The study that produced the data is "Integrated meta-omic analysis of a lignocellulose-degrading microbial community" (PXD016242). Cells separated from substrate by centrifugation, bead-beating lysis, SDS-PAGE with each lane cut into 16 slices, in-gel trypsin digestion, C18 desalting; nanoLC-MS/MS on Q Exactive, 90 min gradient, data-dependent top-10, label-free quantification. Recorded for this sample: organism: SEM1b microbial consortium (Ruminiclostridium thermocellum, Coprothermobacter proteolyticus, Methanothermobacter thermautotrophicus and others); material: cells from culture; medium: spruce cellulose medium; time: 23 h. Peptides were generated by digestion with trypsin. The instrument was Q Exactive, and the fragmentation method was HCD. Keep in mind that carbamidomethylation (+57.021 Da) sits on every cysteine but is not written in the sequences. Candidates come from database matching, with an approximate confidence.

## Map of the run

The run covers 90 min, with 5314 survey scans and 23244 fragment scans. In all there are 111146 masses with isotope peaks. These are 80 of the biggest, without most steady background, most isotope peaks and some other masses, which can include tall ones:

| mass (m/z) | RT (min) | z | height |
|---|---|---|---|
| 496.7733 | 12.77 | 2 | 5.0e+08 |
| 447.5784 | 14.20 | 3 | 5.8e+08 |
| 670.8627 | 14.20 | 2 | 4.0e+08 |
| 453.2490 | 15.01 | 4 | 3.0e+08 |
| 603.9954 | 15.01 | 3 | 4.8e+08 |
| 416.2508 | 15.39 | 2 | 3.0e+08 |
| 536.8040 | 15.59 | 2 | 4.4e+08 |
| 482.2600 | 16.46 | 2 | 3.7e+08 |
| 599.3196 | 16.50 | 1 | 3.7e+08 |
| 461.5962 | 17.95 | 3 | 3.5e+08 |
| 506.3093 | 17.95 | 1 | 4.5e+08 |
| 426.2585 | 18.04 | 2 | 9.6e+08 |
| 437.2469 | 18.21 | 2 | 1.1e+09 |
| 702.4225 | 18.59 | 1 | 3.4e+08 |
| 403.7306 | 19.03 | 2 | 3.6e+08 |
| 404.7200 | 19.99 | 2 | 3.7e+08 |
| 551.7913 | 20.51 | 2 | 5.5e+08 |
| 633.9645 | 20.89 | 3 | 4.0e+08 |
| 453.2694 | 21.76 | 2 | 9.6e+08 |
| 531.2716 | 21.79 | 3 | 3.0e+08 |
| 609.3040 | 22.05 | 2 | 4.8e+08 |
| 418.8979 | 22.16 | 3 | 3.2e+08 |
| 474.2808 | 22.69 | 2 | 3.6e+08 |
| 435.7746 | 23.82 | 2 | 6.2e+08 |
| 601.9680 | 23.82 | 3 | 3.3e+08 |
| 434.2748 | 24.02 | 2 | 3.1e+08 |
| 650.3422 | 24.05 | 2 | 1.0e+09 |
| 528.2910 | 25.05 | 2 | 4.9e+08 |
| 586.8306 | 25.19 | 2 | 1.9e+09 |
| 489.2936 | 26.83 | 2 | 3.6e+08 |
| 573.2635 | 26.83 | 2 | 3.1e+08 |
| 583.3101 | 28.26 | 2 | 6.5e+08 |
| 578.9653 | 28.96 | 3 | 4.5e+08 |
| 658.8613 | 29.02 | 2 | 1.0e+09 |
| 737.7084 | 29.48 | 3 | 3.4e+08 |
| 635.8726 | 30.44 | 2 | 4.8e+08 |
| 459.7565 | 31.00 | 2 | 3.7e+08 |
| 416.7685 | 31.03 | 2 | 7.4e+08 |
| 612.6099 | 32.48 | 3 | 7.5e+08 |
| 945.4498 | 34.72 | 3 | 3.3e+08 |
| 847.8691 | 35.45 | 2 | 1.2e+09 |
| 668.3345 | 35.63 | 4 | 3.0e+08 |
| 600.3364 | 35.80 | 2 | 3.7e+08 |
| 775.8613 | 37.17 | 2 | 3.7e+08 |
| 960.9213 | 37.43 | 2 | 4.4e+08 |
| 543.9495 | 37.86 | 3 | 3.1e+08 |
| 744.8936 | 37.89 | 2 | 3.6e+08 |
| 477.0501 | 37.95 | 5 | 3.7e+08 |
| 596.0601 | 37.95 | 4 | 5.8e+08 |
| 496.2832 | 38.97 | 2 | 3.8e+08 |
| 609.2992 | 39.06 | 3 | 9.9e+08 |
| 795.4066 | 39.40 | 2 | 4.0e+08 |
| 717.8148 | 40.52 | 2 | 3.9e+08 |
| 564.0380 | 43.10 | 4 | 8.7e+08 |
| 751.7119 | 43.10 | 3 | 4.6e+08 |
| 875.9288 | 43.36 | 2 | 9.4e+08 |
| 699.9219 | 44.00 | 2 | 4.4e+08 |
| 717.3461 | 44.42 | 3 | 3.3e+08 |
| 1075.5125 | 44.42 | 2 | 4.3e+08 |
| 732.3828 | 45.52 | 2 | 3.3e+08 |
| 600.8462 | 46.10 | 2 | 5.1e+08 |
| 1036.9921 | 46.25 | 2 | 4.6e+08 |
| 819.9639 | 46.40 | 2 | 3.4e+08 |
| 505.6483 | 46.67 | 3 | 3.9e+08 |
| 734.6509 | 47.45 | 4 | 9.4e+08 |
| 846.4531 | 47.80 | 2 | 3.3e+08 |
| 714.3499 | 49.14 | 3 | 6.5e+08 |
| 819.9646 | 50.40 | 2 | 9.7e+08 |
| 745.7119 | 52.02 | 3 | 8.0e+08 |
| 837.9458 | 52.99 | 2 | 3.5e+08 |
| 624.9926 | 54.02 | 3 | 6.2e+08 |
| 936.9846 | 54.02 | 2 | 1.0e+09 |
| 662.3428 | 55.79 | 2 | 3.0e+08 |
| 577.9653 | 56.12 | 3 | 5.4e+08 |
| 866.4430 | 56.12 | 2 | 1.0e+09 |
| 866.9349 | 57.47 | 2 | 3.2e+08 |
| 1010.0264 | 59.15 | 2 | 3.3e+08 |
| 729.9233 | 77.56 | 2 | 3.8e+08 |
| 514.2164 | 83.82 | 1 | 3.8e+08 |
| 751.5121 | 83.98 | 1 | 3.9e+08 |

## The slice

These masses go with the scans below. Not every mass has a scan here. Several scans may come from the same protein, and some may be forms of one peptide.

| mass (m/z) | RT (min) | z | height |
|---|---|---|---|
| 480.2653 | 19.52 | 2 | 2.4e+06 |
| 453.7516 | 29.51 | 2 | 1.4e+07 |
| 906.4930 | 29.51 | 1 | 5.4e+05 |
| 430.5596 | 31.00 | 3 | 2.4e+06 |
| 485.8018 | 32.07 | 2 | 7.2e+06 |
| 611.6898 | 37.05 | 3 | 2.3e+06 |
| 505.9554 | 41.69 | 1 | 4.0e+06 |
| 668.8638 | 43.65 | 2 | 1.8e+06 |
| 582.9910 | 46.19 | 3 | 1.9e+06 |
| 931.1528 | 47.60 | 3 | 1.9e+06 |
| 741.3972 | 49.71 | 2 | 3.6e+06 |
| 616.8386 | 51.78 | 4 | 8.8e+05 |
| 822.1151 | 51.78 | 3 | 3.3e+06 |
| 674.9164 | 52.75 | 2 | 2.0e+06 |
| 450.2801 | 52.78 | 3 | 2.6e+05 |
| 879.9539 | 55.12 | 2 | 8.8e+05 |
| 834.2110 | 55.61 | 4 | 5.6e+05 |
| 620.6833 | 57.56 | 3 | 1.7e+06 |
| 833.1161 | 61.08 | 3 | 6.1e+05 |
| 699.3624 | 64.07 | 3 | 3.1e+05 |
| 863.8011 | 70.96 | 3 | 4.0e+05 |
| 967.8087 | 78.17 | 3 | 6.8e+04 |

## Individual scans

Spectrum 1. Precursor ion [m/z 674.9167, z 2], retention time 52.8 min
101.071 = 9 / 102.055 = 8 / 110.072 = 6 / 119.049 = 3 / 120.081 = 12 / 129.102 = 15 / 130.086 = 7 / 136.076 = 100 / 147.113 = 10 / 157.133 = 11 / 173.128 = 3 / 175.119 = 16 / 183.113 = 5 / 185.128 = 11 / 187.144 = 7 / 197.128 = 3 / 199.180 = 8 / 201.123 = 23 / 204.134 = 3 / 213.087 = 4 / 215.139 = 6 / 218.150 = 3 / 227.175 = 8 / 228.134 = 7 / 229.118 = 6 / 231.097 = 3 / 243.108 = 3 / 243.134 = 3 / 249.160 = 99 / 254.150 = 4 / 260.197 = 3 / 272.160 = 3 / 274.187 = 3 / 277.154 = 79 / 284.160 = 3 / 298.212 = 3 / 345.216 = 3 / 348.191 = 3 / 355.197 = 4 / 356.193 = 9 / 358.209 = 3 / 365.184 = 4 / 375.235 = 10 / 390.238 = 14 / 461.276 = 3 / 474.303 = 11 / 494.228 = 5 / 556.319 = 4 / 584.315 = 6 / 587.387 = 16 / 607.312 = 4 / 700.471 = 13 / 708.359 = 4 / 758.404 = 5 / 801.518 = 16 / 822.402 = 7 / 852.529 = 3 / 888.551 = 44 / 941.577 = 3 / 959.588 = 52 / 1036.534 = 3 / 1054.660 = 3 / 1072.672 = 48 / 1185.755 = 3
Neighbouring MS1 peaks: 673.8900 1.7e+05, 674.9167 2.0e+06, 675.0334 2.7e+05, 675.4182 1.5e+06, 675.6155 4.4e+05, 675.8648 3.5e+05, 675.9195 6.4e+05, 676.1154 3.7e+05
Proposed peptide: YLLASTLLVTVR [0.99]
Protein: Phenylalanine and histidine ammonia-lyase (COPRO5265_0906, B5Y8Z0, Coprothermobacter proteolyticus)
Ion assignments:
m/z 136.076: imm. Y
m/z 157.133: internal LA-CO
m/z 173.128: internal VT-CO
m/z 175.119: y1
m/z 183.113: internal VT-H2O
m/z 185.128: internal LA
m/z 187.144: internal TL-CO
m/z 197.128: internal TL-H2O
m/z 199.180: internal LL-CO
m/z 201.123: internal VT
m/z 215.139: internal TL
m/z 227.175: internal LL
m/z 249.160: a2
m/z 254.150: internal LAS-H2O
m/z 272.160: internal LAS
m/z 274.187: y2
m/z 277.154: b2
m/z 298.212: internal LLA
m/z 358.209: y3-NH3
m/z 375.235: y3
m/z 390.238: b3
m/z 461.276: b4
m/z 474.303: y4
m/z 587.387: y5
m/z 700.471: y6
m/z 801.518: y7
m/z 888.551: y8
m/z 941.577: y9-H2O
m/z 959.588: y9
m/z 1054.660: y10-H2O
m/z 1072.672: y10
m/z 1185.755: y11

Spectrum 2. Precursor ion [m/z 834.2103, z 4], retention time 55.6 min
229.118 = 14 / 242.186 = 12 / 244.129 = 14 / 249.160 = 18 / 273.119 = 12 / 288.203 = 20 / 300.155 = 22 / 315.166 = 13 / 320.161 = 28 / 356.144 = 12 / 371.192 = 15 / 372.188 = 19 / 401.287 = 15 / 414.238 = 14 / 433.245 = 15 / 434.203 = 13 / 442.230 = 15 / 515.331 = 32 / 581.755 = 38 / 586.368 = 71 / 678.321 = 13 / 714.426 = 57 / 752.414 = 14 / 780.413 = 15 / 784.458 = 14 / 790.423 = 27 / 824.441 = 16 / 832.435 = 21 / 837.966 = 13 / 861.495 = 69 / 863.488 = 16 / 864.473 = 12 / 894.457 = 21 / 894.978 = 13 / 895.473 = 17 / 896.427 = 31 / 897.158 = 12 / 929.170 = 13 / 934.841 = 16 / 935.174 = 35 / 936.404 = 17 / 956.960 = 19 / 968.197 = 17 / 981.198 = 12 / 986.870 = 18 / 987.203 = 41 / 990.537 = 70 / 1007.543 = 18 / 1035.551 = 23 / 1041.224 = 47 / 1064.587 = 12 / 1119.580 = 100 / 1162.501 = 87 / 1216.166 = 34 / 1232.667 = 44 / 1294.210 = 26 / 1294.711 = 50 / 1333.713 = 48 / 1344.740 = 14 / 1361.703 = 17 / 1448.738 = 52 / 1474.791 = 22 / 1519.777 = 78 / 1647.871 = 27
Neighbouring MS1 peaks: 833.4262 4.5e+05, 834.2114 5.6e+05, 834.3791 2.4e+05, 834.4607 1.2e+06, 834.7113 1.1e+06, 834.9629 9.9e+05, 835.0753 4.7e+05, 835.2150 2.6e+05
Proposed peptide: VIYGVNTGVGSLKDVALKADTLEEFQANLIR [0.99]
Protein: Phenylalanine and histidine ammonia-lyase (COPRO5265_0906, B5Y8Z0, Coprothermobacter proteolyticus)
Ion assignments:
m/z 242.186: internal LK
m/z 244.129: internal KD
m/z 273.119: internal NTG
m/z 288.203: y2
m/z 315.166: internal VNT
m/z 320.161: internal YGV
m/z 372.188: internal GVNT
m/z 401.287: y3
m/z 414.238: internal KDVA
m/z 433.245: b4
m/z 434.203: internal YGVN
m/z 515.331: y4
m/z 586.368: y5
m/z 714.426: y6
m/z 824.441: y14++
m/z 861.495: y7
m/z 934.841: y26+++
m/z 935.174: y26+++ 13C
m/z 986.870: y28+++
m/z 987.203: y28+++ 13C
m/z 990.537: y8
m/z 1041.224: y29+++
m/z 1119.580: y9
m/z 1216.166: y22++
m/z 1232.667: y10
m/z 1294.210: y24++
m/z 1294.711: y24++ 13C
m/z 1333.713: y11
m/z 1344.740: y25++
m/z 1448.738: y12
m/z 1519.777: y13
m/z 1647.871: y14

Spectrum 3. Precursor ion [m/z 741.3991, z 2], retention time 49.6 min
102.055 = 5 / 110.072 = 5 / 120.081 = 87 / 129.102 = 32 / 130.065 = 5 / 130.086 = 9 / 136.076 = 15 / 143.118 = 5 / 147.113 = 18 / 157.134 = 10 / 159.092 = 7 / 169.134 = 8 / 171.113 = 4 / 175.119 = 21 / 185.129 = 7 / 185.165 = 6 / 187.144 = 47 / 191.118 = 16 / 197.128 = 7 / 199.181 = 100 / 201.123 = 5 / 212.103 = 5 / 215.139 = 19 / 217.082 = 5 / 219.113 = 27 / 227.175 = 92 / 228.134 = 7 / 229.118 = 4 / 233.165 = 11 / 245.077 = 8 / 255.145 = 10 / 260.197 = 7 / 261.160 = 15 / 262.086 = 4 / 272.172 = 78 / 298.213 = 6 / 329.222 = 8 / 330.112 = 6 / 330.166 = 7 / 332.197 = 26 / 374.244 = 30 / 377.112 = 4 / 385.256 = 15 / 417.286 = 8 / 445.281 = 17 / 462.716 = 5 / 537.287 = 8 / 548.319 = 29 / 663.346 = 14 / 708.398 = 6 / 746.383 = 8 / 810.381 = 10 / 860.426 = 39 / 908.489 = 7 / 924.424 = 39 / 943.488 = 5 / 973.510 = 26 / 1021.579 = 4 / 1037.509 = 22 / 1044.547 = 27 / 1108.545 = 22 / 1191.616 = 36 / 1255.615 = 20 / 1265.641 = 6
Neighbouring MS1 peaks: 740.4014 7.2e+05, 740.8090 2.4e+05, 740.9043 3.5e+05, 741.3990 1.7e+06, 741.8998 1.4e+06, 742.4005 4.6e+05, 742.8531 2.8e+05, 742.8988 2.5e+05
Proposed peptide: ILFAINM(ox)DYIPR [0.99]
Protein: Phenylalanine and histidine ammonia-lyase (COPRO5265_0906, B5Y8Z0, Coprothermobacter proteolyticus)
Ion assignments:
m/z 120.081: imm. F
m/z 136.076: imm. Y
m/z 157.134: internal AI-CO
m/z 175.119: y1
m/z 185.129: internal AI
m/z 191.118: internal FA-CO
m/z 199.181: a2
m/z 219.113: internal FA
m/z 227.175: b2
m/z 228.134: internal IN
m/z 233.165: internal LF-CO
m/z 255.145: y2-NH3
m/z 261.160: internal LF
m/z 262.086: internal NM(ox)
m/z 272.172: y2
m/z 332.197: internal LFA
m/z 374.244: b3
m/z 377.112: internal NM(ox)D
m/z 385.256: y3
m/z 417.286: a4
m/z 445.281: b4
m/z 462.716: y7++
m/z 548.319: y4
m/z 663.346: y5
m/z 746.383: y6-CH4SO
m/z 810.381: y6
m/z 860.426: y7-CH4SO
m/z 924.424: y7
m/z 973.510: y8-CH4SO
m/z 1037.509: y8
m/z 1044.547: y9-CH4SO
m/z 1108.545: y9
m/z 1191.616: y10-CH4SO
m/z 1255.615: y10

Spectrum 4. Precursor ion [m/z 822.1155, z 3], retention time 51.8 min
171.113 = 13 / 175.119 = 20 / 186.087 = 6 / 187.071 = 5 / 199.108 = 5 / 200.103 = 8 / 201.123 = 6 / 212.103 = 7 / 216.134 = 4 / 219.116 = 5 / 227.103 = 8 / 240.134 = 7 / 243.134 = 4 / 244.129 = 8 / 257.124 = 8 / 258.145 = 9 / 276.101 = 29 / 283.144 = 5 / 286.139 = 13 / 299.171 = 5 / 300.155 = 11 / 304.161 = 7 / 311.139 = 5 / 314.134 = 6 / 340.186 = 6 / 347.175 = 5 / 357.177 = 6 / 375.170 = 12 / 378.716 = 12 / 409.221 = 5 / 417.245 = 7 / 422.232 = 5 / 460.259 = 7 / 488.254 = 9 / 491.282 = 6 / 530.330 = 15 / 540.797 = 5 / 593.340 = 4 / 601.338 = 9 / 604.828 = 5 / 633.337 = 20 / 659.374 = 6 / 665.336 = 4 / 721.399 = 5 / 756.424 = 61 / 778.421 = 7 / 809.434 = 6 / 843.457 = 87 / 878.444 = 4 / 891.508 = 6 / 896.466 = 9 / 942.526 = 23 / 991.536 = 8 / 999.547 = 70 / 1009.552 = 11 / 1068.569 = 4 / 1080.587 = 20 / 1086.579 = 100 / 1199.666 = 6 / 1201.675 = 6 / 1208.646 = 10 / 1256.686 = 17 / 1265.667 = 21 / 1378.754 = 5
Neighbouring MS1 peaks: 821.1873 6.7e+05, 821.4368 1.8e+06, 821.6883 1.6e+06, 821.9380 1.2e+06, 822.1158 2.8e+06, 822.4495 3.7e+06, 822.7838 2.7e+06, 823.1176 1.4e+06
Proposed peptide: GAM(ox)VLLAHSLAQGLSGVSPELLER [0.99]
Protein: Phenylalanine and histidine ammonia-lyase (COPRO5265_0906, B5Y8Z0, Coprothermobacter proteolyticus)
Ion assignments:
m/z 171.113: internal GL
m/z 175.119: y1
m/z 186.087: internal QG
m/z 199.108: internal PE-CO
m/z 200.103: internal AQ
m/z 201.123: internal SL
m/z 212.103: b3-CH4SO
m/z 227.103: internal PE
m/z 240.134: internal GLS-H2O
m/z 243.134: internal EL
m/z 244.129: internal SGV
m/z 257.124: internal AQG
m/z 258.145: internal GLS
m/z 276.101: b3
m/z 299.171: internal QGL
m/z 304.161: y2
m/z 314.134: internal SPE
m/z 340.186: internal PEL
m/z 347.175: a4
m/z 375.170: b4
m/z 378.716: y6++
m/z 409.221: internal LAHS
m/z 417.245: y3
m/z 422.232: y7++
m/z 460.259: a5
m/z 488.254: b5
m/z 530.330: y4
m/z 540.797: b11++
m/z 601.338: b6
m/z 604.828: b12++
m/z 633.337: b13++
m/z 659.374: y5
m/z 756.424: y6
m/z 809.434: b8
m/z 843.457: y7
m/z 896.466: b9
m/z 942.526: y8
m/z 991.536: b10-H2O
m/z 999.547: y9
m/z 1009.552: b10
m/z 1068.569: y10-H2O
m/z 1080.587: b11
m/z 1086.579: y10
m/z 1199.666: y11
m/z 1201.675: b13-CH4SO
m/z 1208.646: b12
m/z 1256.686: y12
m/z 1265.667: b13
m/z 1378.754: b14

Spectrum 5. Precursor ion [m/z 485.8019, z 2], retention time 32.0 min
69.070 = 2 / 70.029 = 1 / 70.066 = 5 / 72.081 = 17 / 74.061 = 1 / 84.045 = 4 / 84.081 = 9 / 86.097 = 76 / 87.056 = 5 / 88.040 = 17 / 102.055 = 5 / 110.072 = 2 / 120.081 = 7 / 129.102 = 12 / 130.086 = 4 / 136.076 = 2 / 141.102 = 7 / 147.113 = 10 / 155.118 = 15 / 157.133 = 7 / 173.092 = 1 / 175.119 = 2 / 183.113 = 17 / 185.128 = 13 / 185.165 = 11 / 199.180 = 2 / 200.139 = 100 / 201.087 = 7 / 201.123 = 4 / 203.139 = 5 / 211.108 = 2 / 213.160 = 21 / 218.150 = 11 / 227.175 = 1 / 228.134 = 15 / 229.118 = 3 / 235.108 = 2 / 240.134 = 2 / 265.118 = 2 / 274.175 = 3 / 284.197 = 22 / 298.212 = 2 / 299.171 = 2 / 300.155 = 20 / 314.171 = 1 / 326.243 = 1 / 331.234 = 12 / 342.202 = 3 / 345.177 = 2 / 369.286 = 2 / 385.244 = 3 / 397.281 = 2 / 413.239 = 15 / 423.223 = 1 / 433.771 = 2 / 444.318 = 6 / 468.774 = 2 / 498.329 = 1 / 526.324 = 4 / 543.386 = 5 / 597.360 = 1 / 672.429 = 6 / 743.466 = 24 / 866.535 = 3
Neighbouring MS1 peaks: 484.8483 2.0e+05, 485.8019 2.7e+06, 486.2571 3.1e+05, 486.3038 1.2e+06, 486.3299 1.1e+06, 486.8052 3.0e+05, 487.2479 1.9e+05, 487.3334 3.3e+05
Proposed peptide: NIAEVIIAK [0.99]
Protein: Replicative DNA helicase (Cthe_2256, A3DHM9, Acetivibrio thermocellus)
Ion assignments:
m/z 72.081: imm. V
m/z 84.045: imm. E-H2O
m/z 84.081: imm. K-NH3
m/z 86.097: imm. L/I
m/z 87.056: a1
m/z 102.055: imm. E
m/z 129.102: y1-H2O
m/z 130.086: y1-NH3
m/z 147.113: y1
m/z 157.133: internal IA-CO
m/z 173.092: internal AE-CO
m/z 185.128: internal IA
m/z 185.165: internal VI-CO
m/z 199.180: internal II-CO
m/z 200.139: a2
m/z 201.087: internal AE
m/z 201.123: y2-NH3
m/z 211.108: b2-NH3
m/z 213.160: internal VI
m/z 218.150: y2
m/z 227.175: internal II
m/z 228.134: b2
m/z 229.118: internal EV
m/z 298.212: internal IIA
m/z 299.171: b3
m/z 300.155: internal AEV
m/z 314.171: internal IAE
m/z 326.243: internal VII
m/z 331.234: y3
m/z 342.202: internal EVI
m/z 397.281: internal VIIA
m/z 413.239: internal IAEV
m/z 444.318: y4
m/z 543.386: y5
m/z 672.429: y6
m/z 743.466: y7

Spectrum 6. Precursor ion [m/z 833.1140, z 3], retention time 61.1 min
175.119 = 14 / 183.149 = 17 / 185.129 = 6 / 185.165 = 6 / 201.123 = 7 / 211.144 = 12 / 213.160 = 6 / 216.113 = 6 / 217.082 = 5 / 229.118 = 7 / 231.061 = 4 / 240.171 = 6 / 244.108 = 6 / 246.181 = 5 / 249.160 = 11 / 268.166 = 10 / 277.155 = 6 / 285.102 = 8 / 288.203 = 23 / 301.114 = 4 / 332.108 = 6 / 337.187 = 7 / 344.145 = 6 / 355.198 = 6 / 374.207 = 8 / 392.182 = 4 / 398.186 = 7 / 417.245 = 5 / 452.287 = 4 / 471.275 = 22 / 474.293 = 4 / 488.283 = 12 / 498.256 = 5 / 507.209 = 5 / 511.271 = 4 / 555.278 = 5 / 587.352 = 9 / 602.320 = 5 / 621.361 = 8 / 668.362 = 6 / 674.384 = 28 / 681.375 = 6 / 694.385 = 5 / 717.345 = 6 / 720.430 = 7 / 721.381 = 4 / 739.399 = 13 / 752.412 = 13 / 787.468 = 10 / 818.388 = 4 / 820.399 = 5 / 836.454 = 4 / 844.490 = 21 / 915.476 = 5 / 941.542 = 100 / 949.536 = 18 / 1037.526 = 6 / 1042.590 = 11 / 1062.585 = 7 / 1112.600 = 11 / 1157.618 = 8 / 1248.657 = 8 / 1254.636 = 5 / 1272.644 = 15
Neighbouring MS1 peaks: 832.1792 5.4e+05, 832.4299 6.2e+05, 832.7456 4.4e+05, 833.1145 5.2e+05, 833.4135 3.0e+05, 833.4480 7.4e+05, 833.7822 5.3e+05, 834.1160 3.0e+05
Proposed peptide: ALGPLSEAPIYIDDTPGLSVAEIR [0.99]
Protein: Replicative DNA helicase (Cthe_2256, A3DHM9, Acetivibrio thermocellus)
Ion assignments:
m/z 175.119: y1
m/z 183.149: internal PL-CO
m/z 185.129: b2
m/z 201.123: internal LS
m/z 211.144: internal PL
m/z 217.082: internal SE
m/z 229.118: internal ID
m/z 231.061: internal DD
m/z 249.160: internal IY-CO
m/z 268.166: internal LGP
m/z 277.155: internal IY
m/z 288.203: y2
m/z 332.108: internal DDT
m/z 344.145: internal IDD
m/z 355.198: internal GPLS
m/z 374.207: internal PIY
m/z 392.182: internal YID
m/z 417.245: y3
m/z 452.287: b5
m/z 471.275: y9++
m/z 488.283: y4
m/z 498.256: internal PLSEA
m/z 507.209: internal YIDD
m/z 587.352: y5
m/z 602.320: internal PIYID
m/z 668.362: b7
m/z 674.384: y6
m/z 717.345: internal PIYIDD
m/z 739.399: b8
m/z 787.468: y7
m/z 836.454: b9
m/z 844.490: y8
m/z 941.542: y9
m/z 949.536: b10
m/z 1042.590: y10
m/z 1112.600: b11
m/z 1157.618: y11
m/z 1254.636: y12-H2O
m/z 1272.644: y12

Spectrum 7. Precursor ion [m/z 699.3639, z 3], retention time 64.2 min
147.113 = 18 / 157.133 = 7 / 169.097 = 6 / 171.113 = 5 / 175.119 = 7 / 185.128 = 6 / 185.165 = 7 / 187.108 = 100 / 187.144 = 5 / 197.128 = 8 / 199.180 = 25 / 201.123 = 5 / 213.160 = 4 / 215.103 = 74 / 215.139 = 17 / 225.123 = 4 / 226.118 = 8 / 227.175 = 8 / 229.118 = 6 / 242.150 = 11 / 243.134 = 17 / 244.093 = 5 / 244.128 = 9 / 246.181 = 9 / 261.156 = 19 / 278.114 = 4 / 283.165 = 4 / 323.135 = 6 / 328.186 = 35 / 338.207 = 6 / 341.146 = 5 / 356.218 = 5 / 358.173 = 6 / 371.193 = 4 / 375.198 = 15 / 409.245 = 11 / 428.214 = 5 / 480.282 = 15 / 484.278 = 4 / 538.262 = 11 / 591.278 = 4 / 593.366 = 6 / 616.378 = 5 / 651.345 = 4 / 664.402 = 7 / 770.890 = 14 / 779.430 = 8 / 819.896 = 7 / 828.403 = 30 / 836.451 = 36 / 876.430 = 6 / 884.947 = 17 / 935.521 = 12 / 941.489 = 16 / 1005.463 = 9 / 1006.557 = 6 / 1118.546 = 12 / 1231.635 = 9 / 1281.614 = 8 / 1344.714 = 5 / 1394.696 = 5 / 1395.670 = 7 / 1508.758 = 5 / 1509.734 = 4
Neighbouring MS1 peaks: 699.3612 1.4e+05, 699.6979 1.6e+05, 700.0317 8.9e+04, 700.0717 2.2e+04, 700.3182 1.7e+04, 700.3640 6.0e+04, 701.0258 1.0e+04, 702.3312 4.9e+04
Proposed peptide: DVLIDTFNRLEELYNNK [0.99]
Protein: Replicative DNA helicase (Cthe_2256, A3DHM9, Acetivibrio thermocellus)
Ion assignments:
m/z 147.113: y1
m/z 185.165: internal VL-CO
m/z 187.108: a2
m/z 199.180: internal LI-CO
m/z 201.123: internal ID-CO
m/z 213.160: internal VL
m/z 215.103: b2
m/z 215.139: internal LE-CO
m/z 225.123: internal LE-H2O
m/z 227.175: internal LI
m/z 229.118: internal ID
m/z 243.134: internal LE
m/z 244.128: y2-NH3
m/z 261.156: y2
m/z 278.114: internal YN
m/z 328.186: b3
m/z 358.173: y3-NH3
m/z 375.198: y3
m/z 538.262: y4
m/z 651.345: y5
m/z 770.890: y12++
m/z 819.896: y13-NH3++
m/z 828.403: y13++
m/z 876.430: y14-NH3++
m/z 884.947: y14++
m/z 941.489: y15++

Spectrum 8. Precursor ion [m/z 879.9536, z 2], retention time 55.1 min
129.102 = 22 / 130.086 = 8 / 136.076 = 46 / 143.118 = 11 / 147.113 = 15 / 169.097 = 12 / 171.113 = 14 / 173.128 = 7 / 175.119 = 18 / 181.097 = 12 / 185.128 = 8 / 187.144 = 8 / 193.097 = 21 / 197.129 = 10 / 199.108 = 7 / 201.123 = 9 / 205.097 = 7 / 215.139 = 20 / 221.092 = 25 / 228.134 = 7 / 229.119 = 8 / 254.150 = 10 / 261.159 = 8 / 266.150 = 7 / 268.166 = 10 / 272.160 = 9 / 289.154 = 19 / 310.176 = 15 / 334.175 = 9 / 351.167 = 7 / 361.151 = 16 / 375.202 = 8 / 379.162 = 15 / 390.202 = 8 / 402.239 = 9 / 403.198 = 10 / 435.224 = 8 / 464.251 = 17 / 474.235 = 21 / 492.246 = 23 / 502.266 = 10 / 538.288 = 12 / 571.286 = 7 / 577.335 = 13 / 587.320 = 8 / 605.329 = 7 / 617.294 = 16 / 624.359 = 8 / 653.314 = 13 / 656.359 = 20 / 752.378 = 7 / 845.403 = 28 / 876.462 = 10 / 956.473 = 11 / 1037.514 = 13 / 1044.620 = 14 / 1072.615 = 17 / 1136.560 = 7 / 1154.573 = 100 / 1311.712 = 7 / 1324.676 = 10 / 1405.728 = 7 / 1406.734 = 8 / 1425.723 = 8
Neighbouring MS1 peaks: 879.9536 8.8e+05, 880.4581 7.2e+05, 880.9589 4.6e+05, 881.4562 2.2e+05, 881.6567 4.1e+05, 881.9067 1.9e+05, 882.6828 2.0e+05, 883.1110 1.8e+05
Proposed peptide: GYITGIPTGFVDLDYK [0.99]
Protein: Replicative DNA helicase (Cthe_2256, A3DHM9, Acetivibrio thermocellus)
Ion assignments:
m/z 129.102: y1-H2O
m/z 130.086: y1-NH3
m/z 136.076: imm. Y
m/z 143.118: internal GI-CO
m/z 147.113: y1
m/z 171.113: internal GI
m/z 181.097: internal PT-H2O
m/z 187.144: internal IT-CO
m/z 193.097: a2
m/z 197.129: internal IT-H2O
m/z 199.108: internal PT
m/z 201.123: internal DL-CO
m/z 205.097: internal GF
m/z 215.139: internal IT
m/z 221.092: b2
m/z 229.119: internal DL
m/z 254.150: internal ITG-H2O
m/z 268.166: internal GIP
m/z 272.160: internal ITG
m/z 310.176: y2
m/z 334.175: b3
m/z 403.198: internal PTGF
m/z 435.224: b4
m/z 464.251: a5
m/z 474.235: b5-H2O
m/z 492.246: b5
m/z 502.266: internal PTGFV
m/z 538.288: y4
m/z 577.335: a6
m/z 587.320: b6-H2O
m/z 605.329: b6
m/z 617.294: internal PTGFVD
m/z 653.314: y5
m/z 752.378: y6
m/z 956.473: y8
m/z 1136.560: y10-H2O
m/z 1154.573: y10
m/z 1324.676: y12
m/z 1425.723: y13

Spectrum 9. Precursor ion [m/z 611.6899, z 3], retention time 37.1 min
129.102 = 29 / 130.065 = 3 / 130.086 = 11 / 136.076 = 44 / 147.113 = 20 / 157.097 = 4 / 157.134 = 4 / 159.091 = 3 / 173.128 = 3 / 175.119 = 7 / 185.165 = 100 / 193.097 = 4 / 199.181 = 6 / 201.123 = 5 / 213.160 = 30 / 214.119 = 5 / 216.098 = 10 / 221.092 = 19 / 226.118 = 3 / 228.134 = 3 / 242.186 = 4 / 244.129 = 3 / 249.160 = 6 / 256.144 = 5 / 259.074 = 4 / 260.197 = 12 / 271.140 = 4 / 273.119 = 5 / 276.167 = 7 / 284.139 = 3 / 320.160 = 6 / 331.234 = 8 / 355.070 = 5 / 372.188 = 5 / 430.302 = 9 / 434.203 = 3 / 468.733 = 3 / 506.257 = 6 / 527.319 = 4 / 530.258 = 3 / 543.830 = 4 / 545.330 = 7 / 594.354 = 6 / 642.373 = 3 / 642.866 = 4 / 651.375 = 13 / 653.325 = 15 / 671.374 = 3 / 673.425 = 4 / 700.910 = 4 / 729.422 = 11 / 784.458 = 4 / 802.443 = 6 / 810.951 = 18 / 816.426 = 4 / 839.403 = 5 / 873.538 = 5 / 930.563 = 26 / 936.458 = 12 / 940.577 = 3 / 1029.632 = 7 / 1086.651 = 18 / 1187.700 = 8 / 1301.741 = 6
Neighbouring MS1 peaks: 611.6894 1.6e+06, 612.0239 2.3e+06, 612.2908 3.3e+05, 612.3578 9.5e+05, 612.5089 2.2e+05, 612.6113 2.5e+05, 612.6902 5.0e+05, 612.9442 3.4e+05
Proposed peptide: VIYGVNTGVGSLKDVALK [0.99]
Protein: Phenylalanine and histidine ammonia-lyase (COPRO5265_0906, B5Y8Z0, Coprothermobacter proteolyticus)
Ion assignments:
m/z 129.102: y1-H2O
m/z 130.086: y1-NH3
m/z 136.076: imm. Y
m/z 147.113: y1
m/z 157.097: internal GV
m/z 173.128: internal SL-CO
m/z 185.165: a2
m/z 193.097: internal YG-CO
m/z 201.123: internal SL
m/z 213.160: b2
m/z 214.119: internal VN
m/z 216.098: internal NT
m/z 221.092: internal YG
m/z 242.186: y2-H2O
m/z 244.129: internal KD
m/z 260.197: y2
m/z 271.140: internal GVN
m/z 273.119: internal NTG
m/z 320.160: internal YGV
m/z 331.234: y3
m/z 372.188: internal GVNT
m/z 430.302: y4
m/z 434.203: internal YGVN
m/z 527.319: y5-H2O
m/z 543.830: y11++
m/z 545.330: y5
m/z 594.354: y12++
m/z 642.373: y13-H2O++
m/z 642.866: y13-NH3++
m/z 651.375: y13++
m/z 673.425: y6
m/z 700.910: y14++
m/z 729.422: y15++
m/z 802.443: y16-NH3++
m/z 810.951: y16++
m/z 873.538: y8
m/z 930.563: y9
m/z 1029.632: y10
m/z 1086.651: y11
m/z 1187.700: y12
m/z 1301.741: y13

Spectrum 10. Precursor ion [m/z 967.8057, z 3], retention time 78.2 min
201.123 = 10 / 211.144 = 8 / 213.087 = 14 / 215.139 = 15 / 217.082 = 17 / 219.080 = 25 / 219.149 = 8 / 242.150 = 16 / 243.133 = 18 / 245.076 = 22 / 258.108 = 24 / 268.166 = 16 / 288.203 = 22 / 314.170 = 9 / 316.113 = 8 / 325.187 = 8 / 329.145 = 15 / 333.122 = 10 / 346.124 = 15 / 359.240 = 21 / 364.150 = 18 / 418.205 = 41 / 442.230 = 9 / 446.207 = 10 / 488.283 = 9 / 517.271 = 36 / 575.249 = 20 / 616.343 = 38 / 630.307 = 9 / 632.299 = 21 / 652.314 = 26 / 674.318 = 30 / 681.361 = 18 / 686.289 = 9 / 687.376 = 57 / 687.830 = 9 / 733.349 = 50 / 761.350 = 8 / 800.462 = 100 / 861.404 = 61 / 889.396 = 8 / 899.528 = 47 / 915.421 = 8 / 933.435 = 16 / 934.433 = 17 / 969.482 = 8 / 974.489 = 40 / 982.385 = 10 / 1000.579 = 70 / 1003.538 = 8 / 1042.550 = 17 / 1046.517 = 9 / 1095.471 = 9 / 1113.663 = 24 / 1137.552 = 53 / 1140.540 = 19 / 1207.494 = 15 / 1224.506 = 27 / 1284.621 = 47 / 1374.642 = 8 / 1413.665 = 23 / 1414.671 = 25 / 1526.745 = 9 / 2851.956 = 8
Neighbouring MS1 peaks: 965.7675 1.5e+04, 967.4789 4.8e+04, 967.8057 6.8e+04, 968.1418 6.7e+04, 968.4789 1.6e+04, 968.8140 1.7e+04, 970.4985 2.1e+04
Proposed peptide: M(ox)ANIEVSTAIQEALEFYLQTDVGGER via the M+1 peak [0.99]
Protein: Phenylalanine and histidine ammonia-lyase (COPRO5265_0906, B5Y8Z0, Coprothermobacter proteolyticus)
Ion assignments:
m/z 219.080: b2
m/z 314.170: internal EAL
m/z 329.145: internal QEA
m/z 333.122: b3
m/z 418.205: y4
m/z 442.230: internal AIQE
m/z 446.207: b4
m/z 517.271: y5
m/z 575.249: b5
m/z 632.299: y6
m/z 674.318: b6
m/z 733.349: y7
m/z 761.350: b7
m/z 861.404: y8
m/z 915.421: b9-H2O
m/z 933.435: b9
m/z 934.433: b9 13C
m/z 974.489: y9
m/z 1046.517: b10
m/z 1137.552: y10
m/z 1284.621: y11
m/z 1413.665: y12
m/z 1414.671: y12 13C
m/z 1526.745: y13

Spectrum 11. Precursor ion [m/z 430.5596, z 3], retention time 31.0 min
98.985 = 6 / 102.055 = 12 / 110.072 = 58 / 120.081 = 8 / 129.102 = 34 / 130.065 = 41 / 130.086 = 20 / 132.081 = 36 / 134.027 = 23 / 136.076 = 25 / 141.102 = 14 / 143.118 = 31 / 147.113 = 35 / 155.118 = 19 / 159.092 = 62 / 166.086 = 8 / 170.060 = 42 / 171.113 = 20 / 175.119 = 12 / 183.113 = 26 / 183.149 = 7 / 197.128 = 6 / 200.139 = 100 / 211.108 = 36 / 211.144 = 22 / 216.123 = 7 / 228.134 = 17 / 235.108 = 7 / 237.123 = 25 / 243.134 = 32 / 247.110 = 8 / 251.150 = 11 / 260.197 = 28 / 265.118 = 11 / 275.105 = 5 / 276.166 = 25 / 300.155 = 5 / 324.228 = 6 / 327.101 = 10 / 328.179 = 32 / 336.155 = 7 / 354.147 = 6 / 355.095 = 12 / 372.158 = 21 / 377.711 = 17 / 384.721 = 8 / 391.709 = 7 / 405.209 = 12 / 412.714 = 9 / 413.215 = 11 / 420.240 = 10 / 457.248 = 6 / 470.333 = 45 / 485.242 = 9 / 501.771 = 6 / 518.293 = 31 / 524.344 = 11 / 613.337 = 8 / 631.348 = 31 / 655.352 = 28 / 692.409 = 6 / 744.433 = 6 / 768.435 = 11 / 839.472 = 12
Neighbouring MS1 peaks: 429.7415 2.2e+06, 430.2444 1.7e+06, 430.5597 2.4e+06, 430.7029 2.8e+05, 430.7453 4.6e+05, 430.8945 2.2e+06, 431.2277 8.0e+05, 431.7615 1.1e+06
Proposed peptide: WTYALHLETR [0.99]
Protein: Phenylalanine and histidine ammonia-lyase (COPRO5265_0906, B5Y8Z0, Coprothermobacter proteolyticus)
Ion assignments:
m/z 102.055: imm. E
m/z 110.072: imm. H
m/z 136.076: imm. Y
m/z 159.092: imm. W
m/z 175.119: y1
m/z 276.166: y2
m/z 328.179: y5++
m/z 336.155: internal TYA
m/z 384.721: y6++
m/z 405.209: y3
m/z 420.240: y7++
m/z 501.771: y8++
m/z 518.293: y4
m/z 655.352: y5
m/z 768.435: y6
m/z 839.472: y7

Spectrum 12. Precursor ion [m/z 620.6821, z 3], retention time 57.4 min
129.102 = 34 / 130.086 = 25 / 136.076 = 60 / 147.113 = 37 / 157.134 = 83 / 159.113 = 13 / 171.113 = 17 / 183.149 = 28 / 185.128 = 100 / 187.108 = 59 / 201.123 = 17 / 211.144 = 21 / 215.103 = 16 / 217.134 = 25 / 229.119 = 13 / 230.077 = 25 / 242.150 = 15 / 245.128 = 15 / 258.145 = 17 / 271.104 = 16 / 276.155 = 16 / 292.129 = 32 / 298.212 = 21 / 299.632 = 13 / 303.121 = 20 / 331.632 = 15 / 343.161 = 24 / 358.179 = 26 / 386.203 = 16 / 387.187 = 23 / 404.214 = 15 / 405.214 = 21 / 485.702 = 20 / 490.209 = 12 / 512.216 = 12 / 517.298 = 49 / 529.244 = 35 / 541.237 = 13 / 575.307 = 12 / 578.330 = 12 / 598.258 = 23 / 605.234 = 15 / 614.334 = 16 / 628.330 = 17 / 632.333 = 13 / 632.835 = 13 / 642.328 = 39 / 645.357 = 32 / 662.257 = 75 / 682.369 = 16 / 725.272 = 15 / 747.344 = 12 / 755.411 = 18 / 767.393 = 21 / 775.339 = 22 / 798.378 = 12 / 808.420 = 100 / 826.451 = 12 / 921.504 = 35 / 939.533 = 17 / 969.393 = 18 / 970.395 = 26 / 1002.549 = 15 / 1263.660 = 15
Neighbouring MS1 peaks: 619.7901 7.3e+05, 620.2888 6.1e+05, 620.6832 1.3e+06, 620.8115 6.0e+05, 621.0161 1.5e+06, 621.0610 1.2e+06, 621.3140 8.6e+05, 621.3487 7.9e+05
Proposed peptide: ALLPLM(ox)GNILYQLQEK [0.99]
Protein: Phenylalanine and histidine ammonia-lyase (COPRO5265_0906, B5Y8Z0, Coprothermobacter proteolyticus)
Ion assignments:
m/z 129.102: y1-H2O
m/z 130.086: y1-NH3
m/z 136.076: imm. Y
m/z 147.113: y1
m/z 157.134: a2
m/z 183.149: internal LP-CO
m/z 185.128: b2
m/z 211.144: internal LP
m/z 242.150: internal QL
m/z 258.145: y2-H2O
m/z 276.155: y2
m/z 292.129: internal YQ
m/z 298.212: b3
m/z 358.179: internal PLM(ox)
m/z 386.203: y3-H2O
m/z 387.187: y3-NH3
m/z 404.214: y3
m/z 405.214: internal LYQ
m/z 517.298: y4
m/z 529.244: internal PLM(ox)GN
m/z 628.330: y5-NH3
m/z 642.328: internal PLM(ox)GNI
m/z 645.357: y5
m/z 808.420: y6
m/z 826.451: b8
m/z 921.504: y7
m/z 939.533: b9

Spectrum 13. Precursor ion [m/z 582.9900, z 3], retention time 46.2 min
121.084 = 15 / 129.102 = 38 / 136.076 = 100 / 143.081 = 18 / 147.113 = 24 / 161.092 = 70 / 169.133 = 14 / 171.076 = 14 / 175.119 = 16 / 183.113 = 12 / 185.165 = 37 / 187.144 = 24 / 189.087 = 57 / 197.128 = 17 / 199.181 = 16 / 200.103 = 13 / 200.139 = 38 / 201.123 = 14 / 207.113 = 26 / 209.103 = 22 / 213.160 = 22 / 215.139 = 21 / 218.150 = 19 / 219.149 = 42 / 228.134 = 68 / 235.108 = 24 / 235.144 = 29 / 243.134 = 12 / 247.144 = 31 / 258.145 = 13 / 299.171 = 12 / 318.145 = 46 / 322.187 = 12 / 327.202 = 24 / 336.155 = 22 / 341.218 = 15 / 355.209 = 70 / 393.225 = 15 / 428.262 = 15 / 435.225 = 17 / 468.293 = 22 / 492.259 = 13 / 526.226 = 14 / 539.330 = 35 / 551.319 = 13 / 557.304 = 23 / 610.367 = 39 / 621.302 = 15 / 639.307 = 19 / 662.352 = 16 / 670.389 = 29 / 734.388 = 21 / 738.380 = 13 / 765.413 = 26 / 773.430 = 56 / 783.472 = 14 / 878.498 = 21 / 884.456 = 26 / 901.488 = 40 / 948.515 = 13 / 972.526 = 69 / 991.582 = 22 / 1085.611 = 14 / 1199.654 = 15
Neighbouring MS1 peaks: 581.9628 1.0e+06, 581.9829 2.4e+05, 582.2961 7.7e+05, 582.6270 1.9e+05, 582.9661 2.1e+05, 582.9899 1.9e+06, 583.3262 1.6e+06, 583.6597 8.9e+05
Proposed peptide: TSFVLNIAQYAAIHAK [0.99]
Protein: Replicative DNA helicase (Cthe_2256, A3DHM9, Acetivibrio thermocellus)
Ion assignments:
m/z 129.102: y1-H2O
m/z 136.076: imm. Y
m/z 143.081: internal AA
m/z 147.113: y1
m/z 161.092: a2
m/z 171.076: b2-H2O
m/z 185.165: internal VL-CO
m/z 189.087: b2
m/z 200.103: internal AQ
m/z 200.139: y2-H2O
m/z 201.123: y2-NH3
m/z 207.113: internal SF-CO
m/z 209.103: internal HA
m/z 213.160: internal VL
m/z 218.150: y2
m/z 219.149: internal FV-CO
m/z 228.134: internal LN
m/z 235.108: internal SF
m/z 247.144: internal FV
m/z 299.171: internal NIA
m/z 318.145: b3-H2O
m/z 322.187: internal AIH
m/z 327.202: internal VLN
m/z 336.155: b3
m/z 341.218: internal LNI
m/z 355.209: y3
m/z 393.225: internal AAIH
m/z 435.225: b4
m/z 468.293: y4
m/z 539.330: y5
m/z 610.367: y6
m/z 662.352: b6
m/z 765.413: b14++
m/z 773.430: y7
m/z 884.456: y8-NH3
m/z 901.488: y8
m/z 972.526: y9
m/z 1085.611: y10
m/z 1199.654: y11
Another precursor seems to contribute: VYDTGM(ox)ITILEIM(ox)GR [z=3] - y1 175.119, y4 492.259, y5 621.302, y6 734.388, y8 948.515

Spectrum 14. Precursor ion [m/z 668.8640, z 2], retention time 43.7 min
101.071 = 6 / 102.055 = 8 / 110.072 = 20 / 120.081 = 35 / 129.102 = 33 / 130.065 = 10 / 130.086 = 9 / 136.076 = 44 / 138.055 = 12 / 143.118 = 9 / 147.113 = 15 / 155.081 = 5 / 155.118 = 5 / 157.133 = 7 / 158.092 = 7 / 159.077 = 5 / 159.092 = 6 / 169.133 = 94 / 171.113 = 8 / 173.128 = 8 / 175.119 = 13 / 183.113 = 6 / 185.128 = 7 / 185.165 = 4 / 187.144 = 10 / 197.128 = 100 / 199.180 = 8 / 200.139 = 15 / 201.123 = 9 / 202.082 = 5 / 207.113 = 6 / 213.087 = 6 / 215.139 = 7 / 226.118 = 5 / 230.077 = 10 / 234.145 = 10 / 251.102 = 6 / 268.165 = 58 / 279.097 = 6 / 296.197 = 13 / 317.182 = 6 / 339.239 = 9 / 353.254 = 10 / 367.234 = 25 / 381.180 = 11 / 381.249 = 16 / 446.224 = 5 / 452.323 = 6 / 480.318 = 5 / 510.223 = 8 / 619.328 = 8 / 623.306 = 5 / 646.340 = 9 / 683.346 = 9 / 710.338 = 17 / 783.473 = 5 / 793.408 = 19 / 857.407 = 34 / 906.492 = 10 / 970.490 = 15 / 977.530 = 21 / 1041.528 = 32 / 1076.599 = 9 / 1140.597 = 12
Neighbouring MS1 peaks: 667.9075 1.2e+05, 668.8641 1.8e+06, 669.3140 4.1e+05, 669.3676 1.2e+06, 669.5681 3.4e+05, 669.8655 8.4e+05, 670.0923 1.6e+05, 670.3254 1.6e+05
Proposed peptide: VPVAIFSLEM(ox)SK [0.99]
Protein: Replicative DNA helicase (Cthe_2256, A3DHM9, Acetivibrio thermocellus)
Ion assignments:
m/z 102.055: imm. E
m/z 120.081: imm. F
m/z 129.102: y1-H2O
m/z 130.086: y1-NH3
m/z 143.118: internal VA-CO
m/z 147.113: y1
m/z 157.133: internal AI-CO
m/z 169.133: a2
m/z 171.113: internal VA
m/z 173.128: internal SL-CO
m/z 183.113: internal SL-H2O
m/z 185.128: internal AI
m/z 197.128: b2
m/z 201.123: internal SL
m/z 234.145: y2
m/z 268.165: internal PVA
m/z 296.197: b3
m/z 317.182: y3-CH4SO
m/z 339.239: a4
m/z 367.234: b4
m/z 381.180: y3
m/z 381.249: internal PVAI
m/z 446.224: y4-CH4SO
m/z 452.323: a5
m/z 480.318: b5
m/z 510.223: y4
m/z 619.328: y11++
m/z 623.306: y5
m/z 646.340: y6-CH4SO
m/z 710.338: y6
m/z 793.408: y7-CH4SO
m/z 857.407: y7
m/z 906.492: y8-CH4SO
m/z 970.490: y8
m/z 977.530: y9-CH4SO
m/z 1041.528: y9
m/z 1076.599: y10-CH4SO
m/z 1140.597: y10

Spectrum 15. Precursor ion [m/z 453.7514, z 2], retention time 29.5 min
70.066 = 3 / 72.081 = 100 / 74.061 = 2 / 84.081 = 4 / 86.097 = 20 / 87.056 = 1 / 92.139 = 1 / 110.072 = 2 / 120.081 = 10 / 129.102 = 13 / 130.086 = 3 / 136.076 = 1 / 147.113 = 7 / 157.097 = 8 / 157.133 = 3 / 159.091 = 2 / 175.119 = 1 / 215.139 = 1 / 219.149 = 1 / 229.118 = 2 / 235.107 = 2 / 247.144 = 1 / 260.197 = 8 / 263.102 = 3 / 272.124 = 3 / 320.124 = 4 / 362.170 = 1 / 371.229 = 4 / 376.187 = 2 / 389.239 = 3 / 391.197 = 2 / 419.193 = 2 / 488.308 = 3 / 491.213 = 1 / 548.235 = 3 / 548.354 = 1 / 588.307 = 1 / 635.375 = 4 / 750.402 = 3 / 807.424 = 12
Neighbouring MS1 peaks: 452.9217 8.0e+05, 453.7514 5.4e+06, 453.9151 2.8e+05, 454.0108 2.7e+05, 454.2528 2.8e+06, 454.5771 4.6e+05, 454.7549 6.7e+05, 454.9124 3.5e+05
Proposed peptide: VGDFVELK [0.99]
Protein: Bifunctional protein GlmU (glmU, F4LS39, Tepidanaerobacter acetatoxydans)
Ion assignments:
m/z 72.081: imm. V
m/z 84.081: imm. K-NH3
m/z 86.097: imm. L/I
m/z 120.081: imm. F
m/z 129.102: a2
m/z 130.086: y1-NH3
m/z 147.113: y1
m/z 157.097: b2
m/z 219.149: internal FV-CO
m/z 229.118: internal VE
m/z 235.107: internal DF-CO
m/z 247.144: internal FV
m/z 260.197: y2
m/z 263.102: internal DF
m/z 272.124: b3
m/z 320.124: internal GDF
m/z 362.170: internal DFV
m/z 371.229: y3-H2O
m/z 376.187: internal FVE
m/z 389.239: y3
m/z 391.197: a4
m/z 419.193: b4
m/z 488.308: y4
m/z 491.213: internal DFVE
m/z 635.375: y5
m/z 750.402: y6
m/z 807.424: y7

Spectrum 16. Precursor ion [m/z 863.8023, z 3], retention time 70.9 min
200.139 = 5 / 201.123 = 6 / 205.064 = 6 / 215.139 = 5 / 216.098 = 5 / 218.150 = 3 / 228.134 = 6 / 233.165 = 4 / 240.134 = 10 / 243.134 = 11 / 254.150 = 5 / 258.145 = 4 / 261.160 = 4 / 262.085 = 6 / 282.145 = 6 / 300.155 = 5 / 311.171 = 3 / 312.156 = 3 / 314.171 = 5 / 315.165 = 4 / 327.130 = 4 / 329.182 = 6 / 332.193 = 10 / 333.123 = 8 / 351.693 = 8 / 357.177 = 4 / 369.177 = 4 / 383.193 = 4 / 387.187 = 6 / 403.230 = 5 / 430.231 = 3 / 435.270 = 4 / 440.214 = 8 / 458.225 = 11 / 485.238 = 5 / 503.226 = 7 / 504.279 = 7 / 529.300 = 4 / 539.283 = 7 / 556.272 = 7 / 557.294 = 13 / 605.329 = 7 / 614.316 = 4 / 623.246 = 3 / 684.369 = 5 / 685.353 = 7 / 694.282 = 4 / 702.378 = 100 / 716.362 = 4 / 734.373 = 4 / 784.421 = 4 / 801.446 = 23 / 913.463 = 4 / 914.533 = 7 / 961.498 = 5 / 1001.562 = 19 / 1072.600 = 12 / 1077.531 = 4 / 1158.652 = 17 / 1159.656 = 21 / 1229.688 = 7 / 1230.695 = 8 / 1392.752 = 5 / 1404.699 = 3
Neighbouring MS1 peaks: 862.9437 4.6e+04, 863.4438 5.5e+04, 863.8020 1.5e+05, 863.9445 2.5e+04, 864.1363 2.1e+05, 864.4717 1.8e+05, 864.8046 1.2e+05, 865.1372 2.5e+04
Proposed peptide: GSLEAVGGLEYLTNLASLVPTTANAK [0.99]
Protein: Replicative DNA helicase (Cthe_2256, A3DHM9, Acetivibrio thermocellus)
Ion assignments:
m/z 200.139: y2-H2O
m/z 201.123: y2-NH3
m/z 215.139: internal LT
m/z 216.098: internal TN
m/z 218.150: y2
m/z 228.134: internal NL
m/z 240.134: b3-H2O
m/z 243.134: internal LE
m/z 258.145: b3
m/z 282.145: internal EAV-H2O
m/z 300.155: internal EAV
m/z 311.171: internal LTN-H2O
m/z 314.171: internal LEA
m/z 315.165: y3-NH3
m/z 329.182: internal LTN
m/z 332.193: y3
m/z 351.693: y7++
m/z 357.177: internal EAVG
m/z 369.177: b4-H2O
m/z 387.187: b4
m/z 403.230: y4
m/z 430.231: a5
m/z 440.214: b5-H2O
m/z 458.225: b5
m/z 485.238: internal PTTAN
m/z 504.279: y5
m/z 529.300: a6
m/z 539.283: b6-H2O
m/z 556.272: internal PTTANA
m/z 557.294: b6
m/z 605.329: y6
m/z 614.316: b7
m/z 684.369: y7-H2O
m/z 685.353: y7-NH3
m/z 702.378: y7
m/z 784.421: b9
m/z 801.446: y8
m/z 913.463: b10
m/z 914.533: y9
m/z 1001.562: y10
m/z 1072.600: y11
m/z 1404.699: b14

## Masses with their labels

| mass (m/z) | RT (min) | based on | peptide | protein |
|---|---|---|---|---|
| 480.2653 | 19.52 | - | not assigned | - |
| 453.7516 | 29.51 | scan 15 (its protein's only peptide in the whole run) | VGDFVELK | glmU (rests on one peptide) |
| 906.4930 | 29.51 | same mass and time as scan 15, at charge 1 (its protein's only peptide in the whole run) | VGDFVELK | glmU (rests on one peptide) |
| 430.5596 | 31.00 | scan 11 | WTYALHLETR | Phenylalanine and histidine ammonia-lyase (B5Y8Z0) |
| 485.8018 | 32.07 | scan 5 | NIAEVIIAK | Replicative DNA helicase (A3DHM9) |
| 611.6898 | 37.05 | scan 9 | VIYGVNTGVGSLKDVALK | Phenylalanine and histidine ammonia-lyase (B5Y8Z0) |
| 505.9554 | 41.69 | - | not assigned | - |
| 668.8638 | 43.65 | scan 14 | VPVAIFSLEM(ox)SK | Replicative DNA helicase (A3DHM9) |
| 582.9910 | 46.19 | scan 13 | TSFVLNIAQYAAIHAK | Replicative DNA helicase (A3DHM9) |
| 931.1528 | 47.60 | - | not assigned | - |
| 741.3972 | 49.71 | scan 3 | ILFAINM(ox)DYIPR | Phenylalanine and histidine ammonia-lyase (B5Y8Z0) |
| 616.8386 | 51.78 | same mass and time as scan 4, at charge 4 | GAM(ox)VLLAHSLAQGLSGVSPELLER | Phenylalanine and histidine ammonia-lyase (B5Y8Z0) |
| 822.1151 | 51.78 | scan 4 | GAM(ox)VLLAHSLAQGLSGVSPELLER | Phenylalanine and histidine ammonia-lyase (B5Y8Z0) |
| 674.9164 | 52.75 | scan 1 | YLLASTLLVTVR | Phenylalanine and histidine ammonia-lyase (B5Y8Z0) |
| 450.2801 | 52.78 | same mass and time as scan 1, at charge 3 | YLLASTLLVTVR | Phenylalanine and histidine ammonia-lyase (B5Y8Z0) |
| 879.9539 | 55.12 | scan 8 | GYITGIPTGFVDLDYK | Replicative DNA helicase (A3DHM9) |
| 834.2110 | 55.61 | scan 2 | VIYGVNTGVGSLKDVALKADTLEEFQANLIR | Phenylalanine and histidine ammonia-lyase (B5Y8Z0) |
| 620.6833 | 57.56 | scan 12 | ALLPLM(ox)GNILYQLQEK | Phenylalanine and histidine ammonia-lyase (B5Y8Z0) |
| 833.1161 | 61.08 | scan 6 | ALGPLSEAPIYIDDTPGLSVAEIR | Replicative DNA helicase (A3DHM9) |
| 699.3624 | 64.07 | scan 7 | DVLIDTFNRLEELYNNK | Replicative DNA helicase (A3DHM9) |
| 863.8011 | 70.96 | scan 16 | GSLEAVGGLEYLTNLASLVPTTANAK | Replicative DNA helicase (A3DHM9) |
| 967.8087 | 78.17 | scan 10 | M(ox)ANIEVSTAIQEALEFYLQTDVGGER via the M+1 peak | Phenylalanine and histidine ammonia-lyase (B5Y8Z0) |

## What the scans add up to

- Scans 1, 2, 3, 4, 9, 10, 11 and 12: 8 peptides of Phenylalanine and histidine ammonia-lyase (COPRO5265_0906, B5Y8Z0, Coprothermobacter proteolyticus). These scans cover residues 48-78, 95-130, 209-218, 327-342, 421-432 and 436-461 of its 474 residues.
- Scans 5, 6, 7, 8, 13, 14 and 16: 7 peptides of Replicative DNA helicase (Cthe_2256, A3DHM9, Acetivibrio thermocellus). These scans cover residues 78-103, 164-196, 217-244, 279-302 and 409-417 of its 445 residues.